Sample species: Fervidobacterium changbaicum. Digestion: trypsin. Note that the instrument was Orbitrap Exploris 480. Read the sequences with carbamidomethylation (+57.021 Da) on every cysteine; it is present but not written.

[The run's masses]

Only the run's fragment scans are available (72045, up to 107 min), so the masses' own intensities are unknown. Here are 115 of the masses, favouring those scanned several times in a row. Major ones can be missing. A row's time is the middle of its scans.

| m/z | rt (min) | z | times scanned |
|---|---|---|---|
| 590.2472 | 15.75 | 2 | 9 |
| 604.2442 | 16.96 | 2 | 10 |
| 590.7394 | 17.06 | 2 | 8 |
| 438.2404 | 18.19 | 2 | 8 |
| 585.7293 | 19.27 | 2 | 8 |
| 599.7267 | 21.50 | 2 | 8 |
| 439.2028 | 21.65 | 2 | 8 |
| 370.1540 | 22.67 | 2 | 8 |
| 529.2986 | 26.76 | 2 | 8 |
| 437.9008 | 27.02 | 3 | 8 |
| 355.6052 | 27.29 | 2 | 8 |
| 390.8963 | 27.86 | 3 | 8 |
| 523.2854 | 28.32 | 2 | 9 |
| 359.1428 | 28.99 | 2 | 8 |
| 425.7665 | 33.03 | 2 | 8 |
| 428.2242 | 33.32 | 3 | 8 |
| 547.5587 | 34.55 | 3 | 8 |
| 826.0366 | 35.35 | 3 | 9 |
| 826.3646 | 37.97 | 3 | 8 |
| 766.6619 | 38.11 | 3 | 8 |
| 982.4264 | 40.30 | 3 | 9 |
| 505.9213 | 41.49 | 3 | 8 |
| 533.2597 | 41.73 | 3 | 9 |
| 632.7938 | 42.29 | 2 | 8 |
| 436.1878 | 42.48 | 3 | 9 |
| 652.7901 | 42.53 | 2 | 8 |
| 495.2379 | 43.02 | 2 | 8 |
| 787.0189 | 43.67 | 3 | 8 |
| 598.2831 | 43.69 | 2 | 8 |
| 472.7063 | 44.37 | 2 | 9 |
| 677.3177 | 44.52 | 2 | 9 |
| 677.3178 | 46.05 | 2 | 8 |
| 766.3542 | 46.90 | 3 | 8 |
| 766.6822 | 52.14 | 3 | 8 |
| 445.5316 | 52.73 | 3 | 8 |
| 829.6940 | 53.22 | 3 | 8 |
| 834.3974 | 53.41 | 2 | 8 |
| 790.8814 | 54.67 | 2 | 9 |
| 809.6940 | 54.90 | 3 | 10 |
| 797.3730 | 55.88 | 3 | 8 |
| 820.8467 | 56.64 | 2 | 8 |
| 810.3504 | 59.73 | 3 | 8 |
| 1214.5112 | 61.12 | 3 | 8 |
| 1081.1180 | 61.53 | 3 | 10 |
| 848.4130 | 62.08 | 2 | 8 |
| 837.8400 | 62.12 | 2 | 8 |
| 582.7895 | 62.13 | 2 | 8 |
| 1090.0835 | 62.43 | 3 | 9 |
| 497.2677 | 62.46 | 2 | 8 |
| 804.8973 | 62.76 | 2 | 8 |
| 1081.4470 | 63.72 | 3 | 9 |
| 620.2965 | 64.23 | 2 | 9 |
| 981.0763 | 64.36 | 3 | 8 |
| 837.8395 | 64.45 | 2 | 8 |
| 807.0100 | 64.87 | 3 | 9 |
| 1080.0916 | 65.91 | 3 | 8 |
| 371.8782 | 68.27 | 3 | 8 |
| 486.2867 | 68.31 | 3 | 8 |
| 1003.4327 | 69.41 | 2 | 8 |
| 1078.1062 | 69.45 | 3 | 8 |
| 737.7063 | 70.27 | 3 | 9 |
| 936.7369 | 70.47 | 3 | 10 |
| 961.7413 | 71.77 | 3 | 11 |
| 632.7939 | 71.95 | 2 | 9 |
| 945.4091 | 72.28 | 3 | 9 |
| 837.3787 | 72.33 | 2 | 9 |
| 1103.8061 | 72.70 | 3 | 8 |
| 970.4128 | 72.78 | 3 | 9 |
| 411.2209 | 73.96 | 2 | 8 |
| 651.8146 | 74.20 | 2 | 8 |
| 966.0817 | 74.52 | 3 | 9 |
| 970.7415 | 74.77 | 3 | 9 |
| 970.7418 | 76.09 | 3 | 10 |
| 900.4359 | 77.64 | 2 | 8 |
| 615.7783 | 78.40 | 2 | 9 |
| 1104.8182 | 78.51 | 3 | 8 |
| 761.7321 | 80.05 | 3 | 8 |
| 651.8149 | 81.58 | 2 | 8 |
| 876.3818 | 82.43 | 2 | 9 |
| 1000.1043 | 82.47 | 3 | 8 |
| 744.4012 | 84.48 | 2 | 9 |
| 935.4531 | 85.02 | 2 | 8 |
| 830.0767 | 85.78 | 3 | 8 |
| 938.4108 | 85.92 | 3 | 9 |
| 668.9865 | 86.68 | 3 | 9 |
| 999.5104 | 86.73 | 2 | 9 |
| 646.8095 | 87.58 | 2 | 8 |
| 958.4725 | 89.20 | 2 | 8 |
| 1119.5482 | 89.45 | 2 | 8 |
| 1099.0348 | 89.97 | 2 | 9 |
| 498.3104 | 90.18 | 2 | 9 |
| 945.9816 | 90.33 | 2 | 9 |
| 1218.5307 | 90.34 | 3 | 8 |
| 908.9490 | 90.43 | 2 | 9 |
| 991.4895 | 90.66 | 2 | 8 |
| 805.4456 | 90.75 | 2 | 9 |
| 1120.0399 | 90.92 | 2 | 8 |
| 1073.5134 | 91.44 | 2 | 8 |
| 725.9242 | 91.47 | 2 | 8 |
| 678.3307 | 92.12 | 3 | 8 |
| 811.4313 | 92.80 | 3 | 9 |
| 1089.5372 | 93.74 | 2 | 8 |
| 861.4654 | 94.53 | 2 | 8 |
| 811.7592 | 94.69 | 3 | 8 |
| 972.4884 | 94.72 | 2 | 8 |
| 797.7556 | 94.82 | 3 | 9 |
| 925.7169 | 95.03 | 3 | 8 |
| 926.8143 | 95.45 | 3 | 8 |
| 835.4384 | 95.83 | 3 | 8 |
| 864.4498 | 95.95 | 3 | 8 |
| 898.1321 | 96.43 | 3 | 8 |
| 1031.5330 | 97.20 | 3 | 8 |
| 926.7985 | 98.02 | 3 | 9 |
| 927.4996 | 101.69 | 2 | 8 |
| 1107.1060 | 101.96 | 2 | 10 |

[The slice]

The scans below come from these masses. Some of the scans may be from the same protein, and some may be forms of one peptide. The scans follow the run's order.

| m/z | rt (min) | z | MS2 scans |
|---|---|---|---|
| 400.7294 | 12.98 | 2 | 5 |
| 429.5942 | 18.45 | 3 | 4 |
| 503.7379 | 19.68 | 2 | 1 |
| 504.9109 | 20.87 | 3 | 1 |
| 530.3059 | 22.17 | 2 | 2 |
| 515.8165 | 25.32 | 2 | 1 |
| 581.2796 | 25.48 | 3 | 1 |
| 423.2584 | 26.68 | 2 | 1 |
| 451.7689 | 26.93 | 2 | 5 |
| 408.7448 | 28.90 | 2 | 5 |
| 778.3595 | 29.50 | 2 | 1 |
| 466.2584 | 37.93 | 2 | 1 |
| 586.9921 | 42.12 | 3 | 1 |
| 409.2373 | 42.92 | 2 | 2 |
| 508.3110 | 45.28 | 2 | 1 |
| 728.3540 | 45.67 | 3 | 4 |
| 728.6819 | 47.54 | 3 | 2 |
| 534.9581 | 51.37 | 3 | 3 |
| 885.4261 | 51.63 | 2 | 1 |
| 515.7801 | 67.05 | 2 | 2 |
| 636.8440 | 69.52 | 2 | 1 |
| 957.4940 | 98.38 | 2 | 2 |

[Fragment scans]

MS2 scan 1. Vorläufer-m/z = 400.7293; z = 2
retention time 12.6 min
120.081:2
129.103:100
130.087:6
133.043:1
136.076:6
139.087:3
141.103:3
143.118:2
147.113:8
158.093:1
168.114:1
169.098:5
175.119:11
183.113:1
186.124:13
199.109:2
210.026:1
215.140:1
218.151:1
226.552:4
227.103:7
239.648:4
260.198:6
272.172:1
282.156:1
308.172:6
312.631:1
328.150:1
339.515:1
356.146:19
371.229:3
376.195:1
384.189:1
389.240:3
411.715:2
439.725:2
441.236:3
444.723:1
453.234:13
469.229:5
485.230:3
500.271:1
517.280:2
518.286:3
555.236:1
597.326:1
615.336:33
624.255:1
Candidate: GKPEEIK [99%]
From: Chaperonin GroEL (groL, A0ABX5QTC8)
Matched peaks: y1-H2O = 129.10 | y5 = 615.34 | internal PEE = 356.15 | b2 = 186.12 | y1 = 147.11 | y1-NH3 = 130.09 | y5(2+) = 308.17 | y2 = 260.20 | internal PEEI = 469.23 | b2-NH3 = 169.10 | y3 = 389.24 | y3-H2O = 371.23 | y4 = 518.29 | y4-H2O = 500.27 | y5-H2O = 597.33 | b2-H2O = 168.11

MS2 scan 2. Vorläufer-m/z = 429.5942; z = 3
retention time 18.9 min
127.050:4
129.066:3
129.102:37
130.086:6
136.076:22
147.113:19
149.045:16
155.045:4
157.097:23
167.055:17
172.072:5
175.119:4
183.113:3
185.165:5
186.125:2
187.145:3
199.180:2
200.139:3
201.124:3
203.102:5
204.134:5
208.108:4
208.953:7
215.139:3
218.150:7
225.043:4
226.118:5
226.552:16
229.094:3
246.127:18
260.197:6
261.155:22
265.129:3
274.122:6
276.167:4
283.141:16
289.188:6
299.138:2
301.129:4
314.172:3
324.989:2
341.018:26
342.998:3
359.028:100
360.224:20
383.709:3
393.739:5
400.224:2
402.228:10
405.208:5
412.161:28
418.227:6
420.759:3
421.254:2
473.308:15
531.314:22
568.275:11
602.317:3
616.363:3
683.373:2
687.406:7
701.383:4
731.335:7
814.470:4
Candidate: VKKDETIIVGGK [99%]
From: Chaperonin GroEL (groL, A0ABX5QTC8)
Matched peaks: y1-H2O = 129.10 | y3 = 261.16 | y4 = 360.22 | y1 = 147.11 | y5 = 473.31 | y1-NH3 = 130.09 | y2 = 204.13 | b6 = 701.38 | b7 = 814.47 | b6-H2O = 683.37 | y2-H2O = 186.13

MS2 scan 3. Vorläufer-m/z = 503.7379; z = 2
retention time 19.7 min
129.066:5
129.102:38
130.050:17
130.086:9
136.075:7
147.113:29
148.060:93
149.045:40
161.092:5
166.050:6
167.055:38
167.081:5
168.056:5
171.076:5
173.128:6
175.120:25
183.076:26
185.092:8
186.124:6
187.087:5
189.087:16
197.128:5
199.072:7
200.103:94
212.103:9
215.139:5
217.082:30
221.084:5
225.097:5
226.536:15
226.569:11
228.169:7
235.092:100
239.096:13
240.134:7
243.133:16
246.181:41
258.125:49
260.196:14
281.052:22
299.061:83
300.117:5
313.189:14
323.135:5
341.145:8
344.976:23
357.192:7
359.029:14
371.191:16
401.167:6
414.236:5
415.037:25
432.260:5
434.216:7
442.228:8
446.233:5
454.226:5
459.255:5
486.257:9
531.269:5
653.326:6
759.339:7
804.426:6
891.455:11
Candidate: AQIEQTTSE [99%]
From: Chaperonin GroEL (groL, A0ABX5QTC8)
Matched peaks: y2 = 235.09 | b2 = 200.10 | y1 = 148.06 | y2-H2O = 217.08 | b2-NH3 = 183.08 | y1-H2O = 130.05 | internal QIE = 371.19 | b3 = 313.19 | b4 = 442.23 | b6-H2O = 653.33 | a4 = 414.24

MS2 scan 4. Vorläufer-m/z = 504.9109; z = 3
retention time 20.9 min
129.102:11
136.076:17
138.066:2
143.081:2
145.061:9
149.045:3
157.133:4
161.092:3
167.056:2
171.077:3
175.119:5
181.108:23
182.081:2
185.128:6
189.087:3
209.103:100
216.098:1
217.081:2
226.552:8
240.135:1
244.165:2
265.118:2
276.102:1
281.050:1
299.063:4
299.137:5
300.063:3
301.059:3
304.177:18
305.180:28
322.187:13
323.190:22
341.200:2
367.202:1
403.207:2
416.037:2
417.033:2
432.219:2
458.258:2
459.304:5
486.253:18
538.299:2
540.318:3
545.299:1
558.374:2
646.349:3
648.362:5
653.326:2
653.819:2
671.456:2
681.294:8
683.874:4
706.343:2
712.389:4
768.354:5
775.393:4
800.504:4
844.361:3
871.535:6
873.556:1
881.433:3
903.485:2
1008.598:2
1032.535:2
Candidate: TSEYEKETLQER [90%]
From: Chaperonin GroEL (groL, A0ABX5QTC8)
Matched peaks: imm. Y = 136.08 | y1 = 175.12 | y6 = 775.39 | y5 = 646.35 | b2 = 189.09 | a2 = 161.09 | b2-H2O = 171.08 | y7 = 903.49 | y11(2+) = 706.34 | y8 = 1032.54 | y10-H2O(2+) = 653.82 | y3 = 432.22 | y4 = 545.30

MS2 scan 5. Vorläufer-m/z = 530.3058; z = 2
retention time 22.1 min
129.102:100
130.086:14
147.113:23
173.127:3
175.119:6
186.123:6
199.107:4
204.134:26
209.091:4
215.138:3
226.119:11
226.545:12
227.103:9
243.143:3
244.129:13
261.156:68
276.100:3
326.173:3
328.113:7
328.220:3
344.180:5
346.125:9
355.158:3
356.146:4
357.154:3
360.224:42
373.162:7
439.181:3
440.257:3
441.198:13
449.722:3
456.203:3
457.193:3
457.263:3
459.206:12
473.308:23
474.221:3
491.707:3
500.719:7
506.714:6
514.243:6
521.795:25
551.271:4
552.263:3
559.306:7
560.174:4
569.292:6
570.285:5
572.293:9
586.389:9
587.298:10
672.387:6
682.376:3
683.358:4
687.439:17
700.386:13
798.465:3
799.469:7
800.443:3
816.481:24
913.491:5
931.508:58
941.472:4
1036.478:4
Against scan 2, the neutral mass is about 227.16 Da lighter. Shared peaks include that scan's y1, y2, y3, y4 and y5. Shifted by that mass: that scan's b6 to 474.22 (b4 here), b7 to 587.30 (b5 here).
Candidate: KDETIIVGGK [99%]
From: Chaperonin GroEL (groL, A0ABX5QTC8)
Matched peaks: y1-H2O = 129.10 | y3 = 261.16 | y9 = 931.51 | y4 = 360.22 | y2 = 204.13 | p-NH3(2+) = 521.80 | y8 = 816.48 | y1 = 147.11 | y5 = 473.31 | y7 = 687.44 | y1-NH3 = 130.09 | b2 = 244.13 | b6 = 700.39 | internal DETI = 459.21 | b2-H2O = 226.12 | b5 = 587.30 | internal DET = 346.13 | y6 = 586.39 | b2-NH3 = 227.10 | internal DET-H2O = 328.11 | a5 = 559.31 | b5-H2O = 569.29 | y2-H2O = 186.12 | internal ETI = 344.18 | b9 = 913.49 | b6-NH3 = 683.36 | b3-NH3 = 356.15 | internal TI = 215.14 | internal TII = 328.22 | internal ETII = 457.26 | y8-H2O = 798.47 | b3-H2O = 355.16 | b4-NH3 = 457.19 | y3-H2O = 243.14 | b6-H2O = 682.38 | internal ETI-H2O = 326.17 | b4 = 474.22

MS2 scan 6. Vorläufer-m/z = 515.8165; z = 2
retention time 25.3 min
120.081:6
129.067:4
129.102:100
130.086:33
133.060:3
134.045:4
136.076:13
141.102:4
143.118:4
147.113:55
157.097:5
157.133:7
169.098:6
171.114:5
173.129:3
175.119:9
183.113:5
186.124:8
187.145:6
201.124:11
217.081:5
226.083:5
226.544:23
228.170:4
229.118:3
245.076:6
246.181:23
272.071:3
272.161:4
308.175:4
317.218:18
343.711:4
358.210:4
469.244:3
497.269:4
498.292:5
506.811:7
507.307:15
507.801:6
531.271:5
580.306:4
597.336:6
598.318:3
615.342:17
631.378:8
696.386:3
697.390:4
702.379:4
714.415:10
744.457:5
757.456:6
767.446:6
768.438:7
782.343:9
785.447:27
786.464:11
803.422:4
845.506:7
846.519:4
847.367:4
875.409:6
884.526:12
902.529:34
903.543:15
Candidate: KGTLNTVAVK [99%]
From: Chaperonin GroEL (groL, A0ABX5QTC8)
Matched peaks: y1-H2O = 129.10 | y1 = 147.11 | y9 = 902.53 | y1-NH3 = 130.09 | b8 = 785.45 | y2 = 246.18 | y3 = 317.22 | b6 = 615.34 | p-NH3(2+) = 507.31 | b9 = 884.53 | internal TV = 201.12 | b7 = 714.42 | b2 = 186.12 | y6 = 631.38 | y8 = 845.51 | p-H2O(2+) = 506.81 | b6-H2O = 597.34 | a8 = 757.46 | b8-H2O = 767.45 | b2-NH3 = 169.10 | y7 = 744.46 | internal VA = 171.11 | internal TV-H2O = 183.11 | internal GTL = 272.16 | b5-NH3 = 497.27 | b6(2+) = 308.18 | y2-H2O = 228.17 | internal VA-CO = 143.12 | b7-NH3 = 697.39 | internal TV-CO = 173.13 | b6-NH3 = 598.32

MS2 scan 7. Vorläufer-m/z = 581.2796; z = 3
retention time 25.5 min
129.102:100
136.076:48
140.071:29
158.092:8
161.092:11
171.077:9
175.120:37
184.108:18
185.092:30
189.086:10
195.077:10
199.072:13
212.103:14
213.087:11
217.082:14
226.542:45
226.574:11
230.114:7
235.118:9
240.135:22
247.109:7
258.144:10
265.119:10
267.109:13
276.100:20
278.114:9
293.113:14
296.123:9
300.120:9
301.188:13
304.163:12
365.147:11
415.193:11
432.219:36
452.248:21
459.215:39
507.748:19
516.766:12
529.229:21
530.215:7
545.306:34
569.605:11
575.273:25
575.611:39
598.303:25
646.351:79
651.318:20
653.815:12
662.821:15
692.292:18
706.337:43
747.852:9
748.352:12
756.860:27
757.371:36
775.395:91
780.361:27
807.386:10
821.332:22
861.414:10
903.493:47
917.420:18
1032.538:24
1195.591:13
Against scan 4, the neutral mass is about 229.11 Da heavier. Recurring here: scan 4's y1, y3, y4, y5, y6, y7, y8 and y11(2+).
Candidate: QTTSEYEKETLQER [99%]
From: Chaperonin GroEL (groL, A0ABX5QTC8)
Matched peaks: y6 = 775.40 | y5 = 646.35 | imm. Y = 136.08 | y7 = 903.49 | y11(2+) = 706.34 | p-NH3(3+) = 575.61 | y1 = 175.12 | y6-H2O = 757.37 | y3 = 432.22 | y4 = 545.31 | y12(2+) = 756.86 | y9(2+) = 598.30 | p-H2O(3+) = 575.27 | y8 = 1032.54 | internal EK-H2O = 240.14 | b7-H2O = 821.33 | y7(2+) = 452.25 | b5-H2O = 529.23 | b6-H2O = 692.29 | y10(2+) = 662.82 | internal EY = 293.11 | b2-H2O = 212.10 | internal SE = 217.08 | y9 = 1195.59 | internal SE-H2O = 199.07 | y2 = 304.16 | y10-H2O(2+) = 653.82 | y8(2+) = 516.77 | y12-NH3(2+) = 748.35 | internal TS-CO = 161.09 | b2-NH3 = 213.09 | y3-NH3 = 415.19 | internal EK = 258.14 | internal EY-CO = 265.12 | internal TS = 189.09 | y13(2+) = 807.39 | internal TS-H2O = 171.08 | y12-H2O(2+) = 747.85 | y1-NH3 = 158.09 | b2 = 230.11 | b5-NH3 = 530.22

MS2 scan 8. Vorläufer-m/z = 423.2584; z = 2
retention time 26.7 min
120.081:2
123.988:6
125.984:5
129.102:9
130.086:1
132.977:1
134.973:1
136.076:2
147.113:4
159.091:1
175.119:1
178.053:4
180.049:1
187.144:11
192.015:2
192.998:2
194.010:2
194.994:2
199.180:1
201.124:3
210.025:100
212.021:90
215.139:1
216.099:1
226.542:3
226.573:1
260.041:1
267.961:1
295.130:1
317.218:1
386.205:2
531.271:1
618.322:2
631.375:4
Candidate: not identified

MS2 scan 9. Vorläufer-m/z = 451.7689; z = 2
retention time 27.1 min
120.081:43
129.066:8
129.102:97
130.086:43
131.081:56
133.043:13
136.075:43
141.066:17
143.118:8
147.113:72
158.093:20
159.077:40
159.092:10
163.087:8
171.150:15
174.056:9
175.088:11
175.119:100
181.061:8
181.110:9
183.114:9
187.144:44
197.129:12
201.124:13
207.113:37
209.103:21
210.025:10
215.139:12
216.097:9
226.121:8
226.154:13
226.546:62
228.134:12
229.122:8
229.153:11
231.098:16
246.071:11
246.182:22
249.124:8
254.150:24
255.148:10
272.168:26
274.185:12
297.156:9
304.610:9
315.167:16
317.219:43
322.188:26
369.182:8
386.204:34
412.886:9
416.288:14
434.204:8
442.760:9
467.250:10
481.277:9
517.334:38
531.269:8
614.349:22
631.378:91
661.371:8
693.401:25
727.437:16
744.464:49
Relative to scan 6, the neutral mass is about 128.10 Da lighter. Recurring here: scan 6's y1, y2, y3, y6 and y7.
Candidate: GTLNTVAVK [99%]
From: Chaperonin GroEL (groL, A0ABX5QTC8)
Matched peaks: y1-H2O = 129.10 | y6 = 631.38 | y1 = 147.11 | a2 = 131.08 | y7 = 744.46 | internal TL-CO = 187.14 | y3 = 317.22 | y1-NH3 = 130.09 | b2 = 159.08 | y5 = 517.33 | b4 = 386.20 | b3-H2O = 254.15 | y6-NH3 = 614.35 | y2 = 246.18 | b2-H2O = 141.07 | internal NTV = 315.17 | y7-NH3 = 727.44 | y4 = 416.29 | internal TV = 201.12 | internal TL = 215.14 | internal LN = 228.13 | internal TL-H2O = 197.13 | y2-NH3 = 229.15 | internal TV-H2O = 183.11 | internal NT = 216.10 | internal NTV-H2O = 297.16 | p-H2O(2+) = 442.76 | b4-NH3 = 369.18

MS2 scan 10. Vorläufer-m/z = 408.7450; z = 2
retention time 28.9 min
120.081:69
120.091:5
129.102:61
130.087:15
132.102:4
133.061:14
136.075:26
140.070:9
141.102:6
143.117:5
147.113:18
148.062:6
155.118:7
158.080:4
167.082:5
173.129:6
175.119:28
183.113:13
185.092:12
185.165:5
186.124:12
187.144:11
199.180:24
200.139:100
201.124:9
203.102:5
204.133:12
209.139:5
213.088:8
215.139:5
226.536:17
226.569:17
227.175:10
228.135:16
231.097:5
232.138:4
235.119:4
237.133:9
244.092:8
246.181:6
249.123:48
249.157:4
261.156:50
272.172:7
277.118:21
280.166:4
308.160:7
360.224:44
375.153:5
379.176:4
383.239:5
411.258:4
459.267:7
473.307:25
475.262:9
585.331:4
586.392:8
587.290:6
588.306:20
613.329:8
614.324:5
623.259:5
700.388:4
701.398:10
Against scan 5, this peptide measures about 243.12 Da lighter. Recurring here: that scan's y1, y2, y3, y4, y5 and y6. Moved by the same mass: that scan's b4 to 231.10 (b2 here).
Candidate: ETIIVGGK [99%]
From: Chaperonin GroEL (groL, A0ABX5QTC8)
Matched peaks: y1-H2O = 129.10 | y3 = 261.16 | y4 = 360.22 | y5 = 473.31 | y1 = 147.11 | y1-NH3 = 130.09 | y2 = 204.13 | y2-H2O = 186.12 | b2-H2O = 213.09 | y6 = 586.39 | a2 = 203.10 | b2 = 231.10

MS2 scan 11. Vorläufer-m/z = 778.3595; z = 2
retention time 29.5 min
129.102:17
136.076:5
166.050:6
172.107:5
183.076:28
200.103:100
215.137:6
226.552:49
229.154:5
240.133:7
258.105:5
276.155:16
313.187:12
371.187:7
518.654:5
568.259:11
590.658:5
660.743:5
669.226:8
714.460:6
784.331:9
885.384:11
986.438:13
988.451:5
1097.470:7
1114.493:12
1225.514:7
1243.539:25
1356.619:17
Against scan 3, this peptide measures about 549.24 Da heavier. Recurring here: that scan's b2 and b3. Moved by the same mass: scan 3's y2 to 784.33 (y6 here).
Candidate: AQIEQTTSEYEKE [99%]
From: Chaperonin GroEL (groL, A0ABX5QTC8)
Matched peaks: b2 = 200.10 | b2-NH3 = 183.08 | y10 = 1243.54 | y11 = 1356.62 | y2 = 276.16 | y8 = 986.44 | b3 = 313.19 | y9 = 1114.49 | y7 = 885.38 | y4 = 568.26 | y6 = 784.33 | y9-NH3 = 1097.47 | y10-H2O = 1225.51 | imm. Y = 136.08 | b9 = 988.45 | a2 = 172.11

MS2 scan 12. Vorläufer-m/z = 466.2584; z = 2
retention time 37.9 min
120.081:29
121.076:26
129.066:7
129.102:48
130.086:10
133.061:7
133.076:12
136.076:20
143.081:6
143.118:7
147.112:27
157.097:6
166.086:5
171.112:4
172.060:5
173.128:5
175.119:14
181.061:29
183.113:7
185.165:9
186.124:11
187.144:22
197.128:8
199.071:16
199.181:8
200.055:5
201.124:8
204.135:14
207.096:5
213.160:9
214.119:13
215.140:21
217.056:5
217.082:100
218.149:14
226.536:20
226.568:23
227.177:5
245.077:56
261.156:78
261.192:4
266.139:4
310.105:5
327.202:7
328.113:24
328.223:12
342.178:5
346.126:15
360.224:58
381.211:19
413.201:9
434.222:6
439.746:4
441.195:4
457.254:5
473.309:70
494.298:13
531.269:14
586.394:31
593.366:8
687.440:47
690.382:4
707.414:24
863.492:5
Compared with scan 10, this peptide measures about 115.03 Da heavier. The peaks in common include scan 10's y1, y2, y3, y4, y5 and y6. Shifted by that mass: that scan's b2 to 346.13 (b3 here).
Candidate: DETIIVGGK [99%]
From: Chaperonin GroEL (groL, A0ABX5QTC8)
Matched peaks: a2 = 217.08 | y3 = 261.16 | y5 = 473.31 | y4 = 360.22 | b2 = 245.08 | y1-H2O = 129.10 | y7 = 687.44 | y6 = 586.39 | y1 = 147.11 | b3-H2O = 328.11 | internal TI-CO = 187.14 | internal TI = 215.14 | b3 = 346.13 | y2 = 204.14 | internal VGG = 214.12 | internal TII = 328.22 | y2-H2O = 186.12 | y1-NH3 = 130.09 | internal IV = 213.16 | internal IV-CO = 185.17 | internal TI-H2O = 197.13 | internal II-CO = 199.18 | internal IVGG = 327.20 | internal VG = 157.10 | p-H2O(2+) = 457.25 | internal II = 227.18 | b4-H2O = 441.20

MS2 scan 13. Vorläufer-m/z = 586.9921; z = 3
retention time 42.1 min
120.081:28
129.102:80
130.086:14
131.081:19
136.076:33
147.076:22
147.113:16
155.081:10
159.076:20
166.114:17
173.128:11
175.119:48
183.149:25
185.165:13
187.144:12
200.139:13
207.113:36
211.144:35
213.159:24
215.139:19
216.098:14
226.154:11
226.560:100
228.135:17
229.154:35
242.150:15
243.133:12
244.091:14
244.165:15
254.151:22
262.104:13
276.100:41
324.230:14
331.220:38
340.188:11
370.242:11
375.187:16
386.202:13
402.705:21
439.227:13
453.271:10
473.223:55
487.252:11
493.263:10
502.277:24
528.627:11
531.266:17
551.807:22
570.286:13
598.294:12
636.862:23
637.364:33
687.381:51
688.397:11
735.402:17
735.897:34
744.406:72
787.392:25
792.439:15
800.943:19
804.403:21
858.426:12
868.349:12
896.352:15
Candidate: GTLNTVAVKAPGFGDRR [99%]
From: Chaperonin GroEL (groL, A0ABX5QTC8)
Matched peaks: y14(2+) = 744.41 | y13(2+) = 687.38 | y1 = 175.12 | y2 = 331.22 | y14-NH3(2+) = 735.90 | y12(2+) M+1 = 637.36 | imm. F = 120.08 | y7-NH3 = 787.39 | y9(2+) = 502.28 | y12(2+) = 636.86 | b3-H2O = 254.15 | y10(2+) = 551.81 | y7(2+) = 402.71 | y7 = 804.40 | b2 = 159.08 | internal TL = 215.14 | a2 = 131.08 | y15(2+) = 800.94 | y2(2+) = 166.11 | y14-H2O(2+) = 735.40 | internal LN = 228.14 | a3 = 244.17 | y15-NH3(2+) = 792.44 | internal NT = 216.10 | b4 = 386.20 | internal KA = 200.14 | y4-H2O(2+) = 243.13 | y8-NH3 = 858.43 | internal TL-CO = 187.14 | internal AVKA = 370.24 | b5 = 487.25 | internal PG = 155.08 | y9-H2O(2+) = 493.26

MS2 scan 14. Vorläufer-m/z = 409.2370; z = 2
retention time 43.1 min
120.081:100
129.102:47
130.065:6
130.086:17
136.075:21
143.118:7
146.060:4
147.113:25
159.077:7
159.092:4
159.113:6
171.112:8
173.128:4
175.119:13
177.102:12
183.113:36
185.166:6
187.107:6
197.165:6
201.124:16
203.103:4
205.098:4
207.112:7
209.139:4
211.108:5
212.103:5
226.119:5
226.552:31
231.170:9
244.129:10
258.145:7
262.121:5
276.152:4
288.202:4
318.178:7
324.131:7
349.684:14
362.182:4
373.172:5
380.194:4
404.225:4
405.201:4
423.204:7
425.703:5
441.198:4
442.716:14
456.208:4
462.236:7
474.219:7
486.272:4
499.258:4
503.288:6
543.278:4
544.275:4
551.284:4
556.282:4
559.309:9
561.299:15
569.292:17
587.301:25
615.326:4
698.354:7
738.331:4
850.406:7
Candidate: unassigned

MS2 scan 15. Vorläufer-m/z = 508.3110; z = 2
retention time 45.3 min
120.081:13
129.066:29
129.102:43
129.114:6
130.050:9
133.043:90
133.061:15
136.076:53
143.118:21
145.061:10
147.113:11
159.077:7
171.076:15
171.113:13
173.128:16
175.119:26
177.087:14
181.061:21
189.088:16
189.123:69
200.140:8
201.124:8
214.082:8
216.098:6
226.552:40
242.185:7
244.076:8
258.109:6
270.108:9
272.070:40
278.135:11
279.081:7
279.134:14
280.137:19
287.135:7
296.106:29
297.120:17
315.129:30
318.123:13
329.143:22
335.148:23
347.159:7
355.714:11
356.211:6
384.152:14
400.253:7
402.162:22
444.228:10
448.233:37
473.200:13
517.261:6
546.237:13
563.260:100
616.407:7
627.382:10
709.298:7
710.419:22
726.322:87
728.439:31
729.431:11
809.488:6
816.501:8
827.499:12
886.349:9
Candidate: LKGTLNTVAV [80%]
From: Chaperonin GroEL (groL, A0ABX5QTC8), if the peptide is right
Matched peaks: y2 = 189.12 | b7 = 728.44 | b7-H2O = 710.42 | y2-H2O = 171.11 | b8 = 827.50 | b7-H2O(2+) = 355.71 | b6 = 627.38 | b2 = 242.19 | b4 = 400.25 | b8-H2O = 809.49 | b7-NH3(2+) = 356.21

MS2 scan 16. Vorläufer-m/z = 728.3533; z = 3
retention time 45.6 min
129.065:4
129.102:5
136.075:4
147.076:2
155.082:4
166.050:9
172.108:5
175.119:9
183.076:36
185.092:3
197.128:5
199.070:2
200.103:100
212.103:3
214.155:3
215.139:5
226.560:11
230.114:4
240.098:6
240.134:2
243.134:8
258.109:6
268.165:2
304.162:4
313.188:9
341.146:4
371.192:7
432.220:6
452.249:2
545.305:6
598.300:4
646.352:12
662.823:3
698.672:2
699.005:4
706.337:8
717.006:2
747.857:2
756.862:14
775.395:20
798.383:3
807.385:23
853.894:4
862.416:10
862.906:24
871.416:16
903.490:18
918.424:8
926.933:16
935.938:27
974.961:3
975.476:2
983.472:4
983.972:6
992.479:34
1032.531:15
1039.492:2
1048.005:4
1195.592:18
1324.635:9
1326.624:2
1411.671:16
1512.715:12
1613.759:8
Compared with scan 7, this peptide measures about 441.22 Da heavier. The peaks in common include scan 7's y7(2+), y8, y9, y9(2+), y10(2+), y11(2+), y12(2+) and y13(2+).
Candidate: AQIEQTTSEYEKETLQER [99%]
From: Chaperonin GroEL (groL, A0ABX5QTC8)
Matched peaks: b2 = 200.10 | b2-NH3 = 183.08 | y16(2+) = 992.48 | y15(2+) = 935.94 | y14-NH3(2+) = 862.91 | y13(2+) = 807.39 | y6 = 775.40 | y9 = 1195.59 | y7 = 903.49 | y11 = 1411.67 | y15-H2O(2+) = 926.93 | y14(2+) = 871.42 | y8 = 1032.53 | y12(2+) = 756.86 | y12 = 1512.72 | y5 = 646.35 | y14-H2O(2+) = 862.42 | b3 = 313.19 | y10 = 1324.64 | y1 = 175.12 | y11(2+) = 706.34 | y13 = 1613.76 | internal IE = 243.13 | internal QIE = 371.19 | internal EQ = 258.11 | y4 = 545.31 | y3 = 432.22 | y16-NH3(2+) = 983.97 | internal EQ-H2O = 240.10 | internal TL = 215.14 | a2 = 172.11 | internal TL-H2O = 197.13 | y9(2+) = 598.30 | imm. Y = 136.08 | y2 = 304.16 | y16-H2O(2+) = 983.47 | internal QT = 230.11 | internal QT-H2O = 212.10 | y13-H2O(2+) = 798.38 | y10(2+) = 662.82 | y12-H2O(2+) = 747.86 | y7(2+) = 452.25

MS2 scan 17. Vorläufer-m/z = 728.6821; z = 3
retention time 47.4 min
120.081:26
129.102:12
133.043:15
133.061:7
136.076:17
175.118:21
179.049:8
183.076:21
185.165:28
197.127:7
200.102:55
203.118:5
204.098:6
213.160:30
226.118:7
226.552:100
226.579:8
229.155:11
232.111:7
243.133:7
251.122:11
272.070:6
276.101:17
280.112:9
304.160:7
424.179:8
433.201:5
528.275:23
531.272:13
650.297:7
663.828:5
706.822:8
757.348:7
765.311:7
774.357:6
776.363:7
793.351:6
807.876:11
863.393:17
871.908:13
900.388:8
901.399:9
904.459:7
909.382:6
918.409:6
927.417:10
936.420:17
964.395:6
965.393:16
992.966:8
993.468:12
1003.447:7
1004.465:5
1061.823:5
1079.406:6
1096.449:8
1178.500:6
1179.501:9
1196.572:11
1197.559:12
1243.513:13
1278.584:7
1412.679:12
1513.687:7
Relative to scan 16, the neutral mass is about 0.99 Da heavier. Shared peaks include that scan's b2, y1 and y2. Shifted by that mass, divided by the ion's charge: that scan's y3 to 433.20, y6 to 776.36, y7 to 904.46, y9 to 1196.57, y11(2+) to 706.82.
Candidate: AQIEQTTSEYEKETLQ[+0.9840]ER [98%]
From: Chaperonin GroEL (groL, A0ABX5QTC8)
Matched peaks: b2 = 200.10 | y4-H2O = 528.28 | b2-NH3 = 183.08 | y1 = 175.12 | imm. Y = 136.08 | y15(2+) = 936.42 | y14-NH3(2+) = 863.39 | y14(2+) = 871.91 | y16(2+) M+1 = 993.47 | y9 = 1196.57 | y13(2+) = 807.88 | y15-H2O(2+) = 927.42 | y11(2+) = 706.82 | y16(2+) = 992.97 | y7 = 904.46 | y12(2+) = 757.35 | y6 = 776.36 | y12 = 1513.69 | y2 = 304.16 | y3 = 433.20

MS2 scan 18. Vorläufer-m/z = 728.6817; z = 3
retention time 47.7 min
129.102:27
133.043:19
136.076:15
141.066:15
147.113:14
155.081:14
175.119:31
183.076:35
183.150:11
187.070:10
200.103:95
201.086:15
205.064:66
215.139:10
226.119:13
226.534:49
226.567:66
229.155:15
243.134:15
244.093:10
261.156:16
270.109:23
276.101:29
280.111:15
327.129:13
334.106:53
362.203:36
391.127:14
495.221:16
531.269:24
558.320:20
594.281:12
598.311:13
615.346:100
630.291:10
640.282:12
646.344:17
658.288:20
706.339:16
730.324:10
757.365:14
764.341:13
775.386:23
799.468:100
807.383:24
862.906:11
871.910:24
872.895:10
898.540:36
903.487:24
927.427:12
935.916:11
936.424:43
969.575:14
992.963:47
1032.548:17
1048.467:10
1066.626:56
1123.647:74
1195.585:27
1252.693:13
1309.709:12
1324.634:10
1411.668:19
The same precursor as scan 17 and at about the same time. A modification may sit on another residue here, which would move the fragments between the two sites. Recurring here: that scan's b2, y1, y14(2+), y15(2+) and y16(2+).
Candidate: AQIEQ[+0.9840]TTSEYEKETLQER [98%]
From: Chaperonin GroEL (groL, A0ABX5QTC8)
Matched peaks: b2 = 200.10 | y16(2+) = 992.96 | y15(2+) = 936.42 | b2-NH3 = 183.08 | y1 = 175.12 | y9 = 1195.59 | y14(2+) = 871.91 | y7 = 903.49 | y13(2+) = 807.38 | y6 = 775.39 | y11 = 1411.67 | y5 = 646.34 | y8 = 1032.55 | y11(2+) = 706.34 | imm. Y = 136.08 | y9(2+) = 598.31 | y15-H2O(2+) = 927.43 | y14-H2O(2+) = 862.91 | y10 = 1324.63 | y17-NH3(2+) = 1048.47

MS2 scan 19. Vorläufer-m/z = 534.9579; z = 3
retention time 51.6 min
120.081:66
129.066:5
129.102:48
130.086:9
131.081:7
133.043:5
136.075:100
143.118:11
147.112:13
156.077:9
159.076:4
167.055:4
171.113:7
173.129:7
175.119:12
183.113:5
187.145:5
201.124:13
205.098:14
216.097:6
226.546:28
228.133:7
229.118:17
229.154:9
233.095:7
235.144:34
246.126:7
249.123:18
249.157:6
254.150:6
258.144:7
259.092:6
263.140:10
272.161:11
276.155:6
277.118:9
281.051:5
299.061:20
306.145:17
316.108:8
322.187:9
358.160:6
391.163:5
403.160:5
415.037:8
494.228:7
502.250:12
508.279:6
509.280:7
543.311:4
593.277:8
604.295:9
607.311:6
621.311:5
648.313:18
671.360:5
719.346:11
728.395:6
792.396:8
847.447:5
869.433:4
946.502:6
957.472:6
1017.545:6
Compared with scan 13, this peptide measures about 156.10 Da lighter. The peaks in common include that scan's b2 and y1. Shifted by that mass: scan 13's y7 to 648.31 (y6 here).
Candidate: GTLNTVAVKAPGFGDR [99%]
From: Chaperonin GroEL (groL, A0ABX5QTC8)
Matched peaks: imm. F = 120.08 | y6 = 648.31 | y1 = 175.12 | y7 = 719.35 | b3 = 272.16 | a2 = 131.08 | y4 = 494.23 | y10(2+) = 509.28 | b3-H2O = 254.15 | y10 = 1017.55 | y9 = 946.50 | y8 = 847.45 | b2 = 159.08

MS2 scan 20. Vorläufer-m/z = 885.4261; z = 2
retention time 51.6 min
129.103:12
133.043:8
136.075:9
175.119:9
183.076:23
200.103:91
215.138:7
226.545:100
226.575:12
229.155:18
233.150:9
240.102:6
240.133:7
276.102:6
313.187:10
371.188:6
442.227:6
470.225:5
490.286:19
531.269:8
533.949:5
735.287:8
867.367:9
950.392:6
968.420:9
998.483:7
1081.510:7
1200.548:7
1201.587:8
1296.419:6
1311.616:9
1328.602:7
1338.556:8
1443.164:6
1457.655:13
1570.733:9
Against scan 11, the neutral mass is about 214.13 Da heavier. The peaks in common include scan 11's b2 and b3. Shifted by that mass: scan 11's y2 to 490.29 (y4 here), y6 to 998.48 (y8 here), y8 to 1200.55 (y10 here), y9 to 1328.60 (y11 here), y10 to 1457.66 (y12 here).
Candidate: AQIEQTTSEYEKETL [99%]
From: Chaperonin GroEL (groL, A0ABX5QTC8)
Matched peaks: b2 = 200.10 | b2-NH3 = 183.08 | y4 = 490.29 | y12 = 1457.66 | b3 = 313.19 | y2 = 233.15 | y13 = 1570.73 | y11-NH3 = 1311.62 | imm. Y = 136.08 | y8 = 998.48 | y11 = 1328.60 | y10 = 1200.55 | y2-H2O = 215.14 | y9-H2O = 1081.51 | b4 = 442.23 | internal QIE = 371.19

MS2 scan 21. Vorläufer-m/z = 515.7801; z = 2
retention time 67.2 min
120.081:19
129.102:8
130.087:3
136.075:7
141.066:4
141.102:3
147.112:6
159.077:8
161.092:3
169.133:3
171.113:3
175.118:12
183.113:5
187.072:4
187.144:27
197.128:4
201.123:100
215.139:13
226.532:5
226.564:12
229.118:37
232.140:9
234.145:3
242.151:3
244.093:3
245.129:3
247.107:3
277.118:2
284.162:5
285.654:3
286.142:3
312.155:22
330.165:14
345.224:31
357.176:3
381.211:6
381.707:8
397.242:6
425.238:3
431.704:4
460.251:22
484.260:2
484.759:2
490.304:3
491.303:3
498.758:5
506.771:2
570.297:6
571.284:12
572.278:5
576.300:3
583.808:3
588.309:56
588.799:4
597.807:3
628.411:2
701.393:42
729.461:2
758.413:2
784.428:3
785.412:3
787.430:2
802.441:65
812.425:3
Candidate: DLTLQDLGR [99%]
From: Chaperonin GroEL (groL, A0ABX5QTC8)
Matched peaks: a2 = 201.12 | y7 = 802.44 | y5 = 588.31 | y6 = 701.39 | b2 = 229.12 | y3 = 345.22 | internal LT-CO = 187.14 | b3-H2O = 312.16 | y4 = 460.25 | b3 = 330.17 | internal LT = 215.14 | y5-NH3 = 571.28 | y1 = 175.12 | y2 = 232.14 | y5-H2O = 570.30 | internal LT-H2O = 197.13 | y5-NH3(2+) = 286.14 | internal QD = 244.09 | internal LG = 171.11 | internal LQ = 242.15 | b4-H2O = 425.24 | y7-H2O = 784.43 | y7-NH3 = 785.41 | y5-H2O(2+) = 285.65 | internal LQD = 357.18 | p-H2O(2+) = 506.77

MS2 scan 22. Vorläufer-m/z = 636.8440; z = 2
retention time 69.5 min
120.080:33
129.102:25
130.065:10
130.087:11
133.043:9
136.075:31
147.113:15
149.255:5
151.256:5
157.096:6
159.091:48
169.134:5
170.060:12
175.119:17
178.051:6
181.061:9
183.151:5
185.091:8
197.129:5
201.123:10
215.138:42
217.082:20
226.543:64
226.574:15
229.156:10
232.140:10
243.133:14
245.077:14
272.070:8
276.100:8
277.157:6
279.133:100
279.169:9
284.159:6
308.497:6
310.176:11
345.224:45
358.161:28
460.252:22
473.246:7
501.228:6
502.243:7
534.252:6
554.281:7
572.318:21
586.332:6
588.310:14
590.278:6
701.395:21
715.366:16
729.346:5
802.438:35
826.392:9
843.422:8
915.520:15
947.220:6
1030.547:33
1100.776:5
Compared with scan 21, the neutral mass is about 242.13 Da heavier. The peaks in common include scan 21's y1, y2, y3, y4, y5, y6 and y7.
Candidate: LEDLTLQDLGR [99%]
From: Chaperonin GroEL (groL, A0ABX5QTC8)
Matched peaks: y3 = 345.22 | a2 = 215.14 | y7 = 802.44 | y9 = 1030.55 | b3 = 358.16 | y4 = 460.25 | y6 = 701.40 | y1 = 175.12 | y8 = 915.52 | b2 = 243.13 | y5 = 588.31 | y2 = 232.14 | b5-H2O = 554.28

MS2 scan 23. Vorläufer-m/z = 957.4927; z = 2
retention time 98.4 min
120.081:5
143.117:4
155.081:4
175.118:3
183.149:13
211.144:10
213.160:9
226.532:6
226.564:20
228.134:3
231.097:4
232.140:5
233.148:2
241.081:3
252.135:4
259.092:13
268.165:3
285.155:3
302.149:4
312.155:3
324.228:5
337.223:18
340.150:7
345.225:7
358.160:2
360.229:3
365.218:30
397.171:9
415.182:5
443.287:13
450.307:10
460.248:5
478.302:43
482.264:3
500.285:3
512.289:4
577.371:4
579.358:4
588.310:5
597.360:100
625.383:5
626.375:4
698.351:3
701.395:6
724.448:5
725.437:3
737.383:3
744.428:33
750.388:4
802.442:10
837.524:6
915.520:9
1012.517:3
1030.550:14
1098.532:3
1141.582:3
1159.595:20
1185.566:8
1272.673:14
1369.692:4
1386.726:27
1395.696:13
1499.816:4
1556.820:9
Against scan 22, this peptide measures about 641.30 Da heavier. Recurring here: scan 22's y2, y3, y4, y5, y6, y7, y8 and y9.
Candidate: EEVGINLEDLTLQDLGR [99%]
From: Chaperonin GroEL (groL, A0ABX5QTC8)
Matched peaks: y12 = 1386.73 | y10 = 1159.60 | y11 = 1272.67 | y9 = 1030.55 | b2 = 259.09 | y7 = 802.44 | y8 = 915.52 | y14 = 1556.82 | b4-H2O = 397.17 | b3-H2O = 340.15 | y3 = 345.23 | y6 = 701.40 | y5 = 588.31 | b4 = 415.18 | y4 = 460.25 | y2 = 232.14 | y12-NH3 = 1369.69 | y13 = 1499.82 | a2 = 231.10 | y10-H2O = 1141.58 | y1 = 175.12 | internal GIN = 285.16 | b2-H2O = 241.08 | b7-H2O = 737.38 | b3 = 358.16

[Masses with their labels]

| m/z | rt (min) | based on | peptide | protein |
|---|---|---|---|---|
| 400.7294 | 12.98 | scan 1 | GKPEEIK | groL |
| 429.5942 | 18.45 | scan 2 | VKKDETIIVGGK | groL |
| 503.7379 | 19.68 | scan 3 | AQIEQTTSE | groL |
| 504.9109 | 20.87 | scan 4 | TSEYEKETLQER | groL |
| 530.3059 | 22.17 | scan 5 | KDETIIVGGK | groL |
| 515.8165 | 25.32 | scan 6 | KGTLNTVAVK | groL |
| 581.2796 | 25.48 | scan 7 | QTTSEYEKETLQER | groL |
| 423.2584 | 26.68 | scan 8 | unlabelled | - |
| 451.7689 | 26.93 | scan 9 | GTLNTVAVK | groL |
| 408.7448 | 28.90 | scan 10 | ETIIVGGK | groL |
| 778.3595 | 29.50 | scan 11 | AQIEQTTSEYEKE | groL |
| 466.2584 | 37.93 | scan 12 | DETIIVGGK | groL |
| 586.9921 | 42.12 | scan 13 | GTLNTVAVKAPGFGDRR | groL |
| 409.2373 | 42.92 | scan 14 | unlabelled | - |
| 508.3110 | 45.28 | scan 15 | LKGTLNTVAV (uncertain) | groL, if the peptide is right |
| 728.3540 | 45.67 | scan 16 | AQIEQTTSEYEKETLQER | groL |
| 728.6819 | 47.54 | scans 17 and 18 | AQIEQTTSEYEKETLQ[+0.9840]ER | groL |
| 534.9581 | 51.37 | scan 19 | GTLNTVAVKAPGFGDR | groL |
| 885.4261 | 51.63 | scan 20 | AQIEQTTSEYEKETL | groL |
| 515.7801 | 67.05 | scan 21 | DLTLQDLGR | groL |
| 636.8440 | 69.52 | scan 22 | LEDLTLQDLGR | groL |
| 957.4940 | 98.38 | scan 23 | EEVGINLEDLTLQDLGR | groL |

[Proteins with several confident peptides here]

- Scans 1, 2, 3, 4, 5, 6, 7, 9, 10, 11, 12, 13, 16, 17, 18, 19, 20, 21, 22 and 23: 18 peptides of Chaperonin GroEL (groL, A0ABX5QTC8). These scans cover residues 266-283, 301-317, 323-341 and 349-366 of its 538 residues. Scan 15 may belong here too.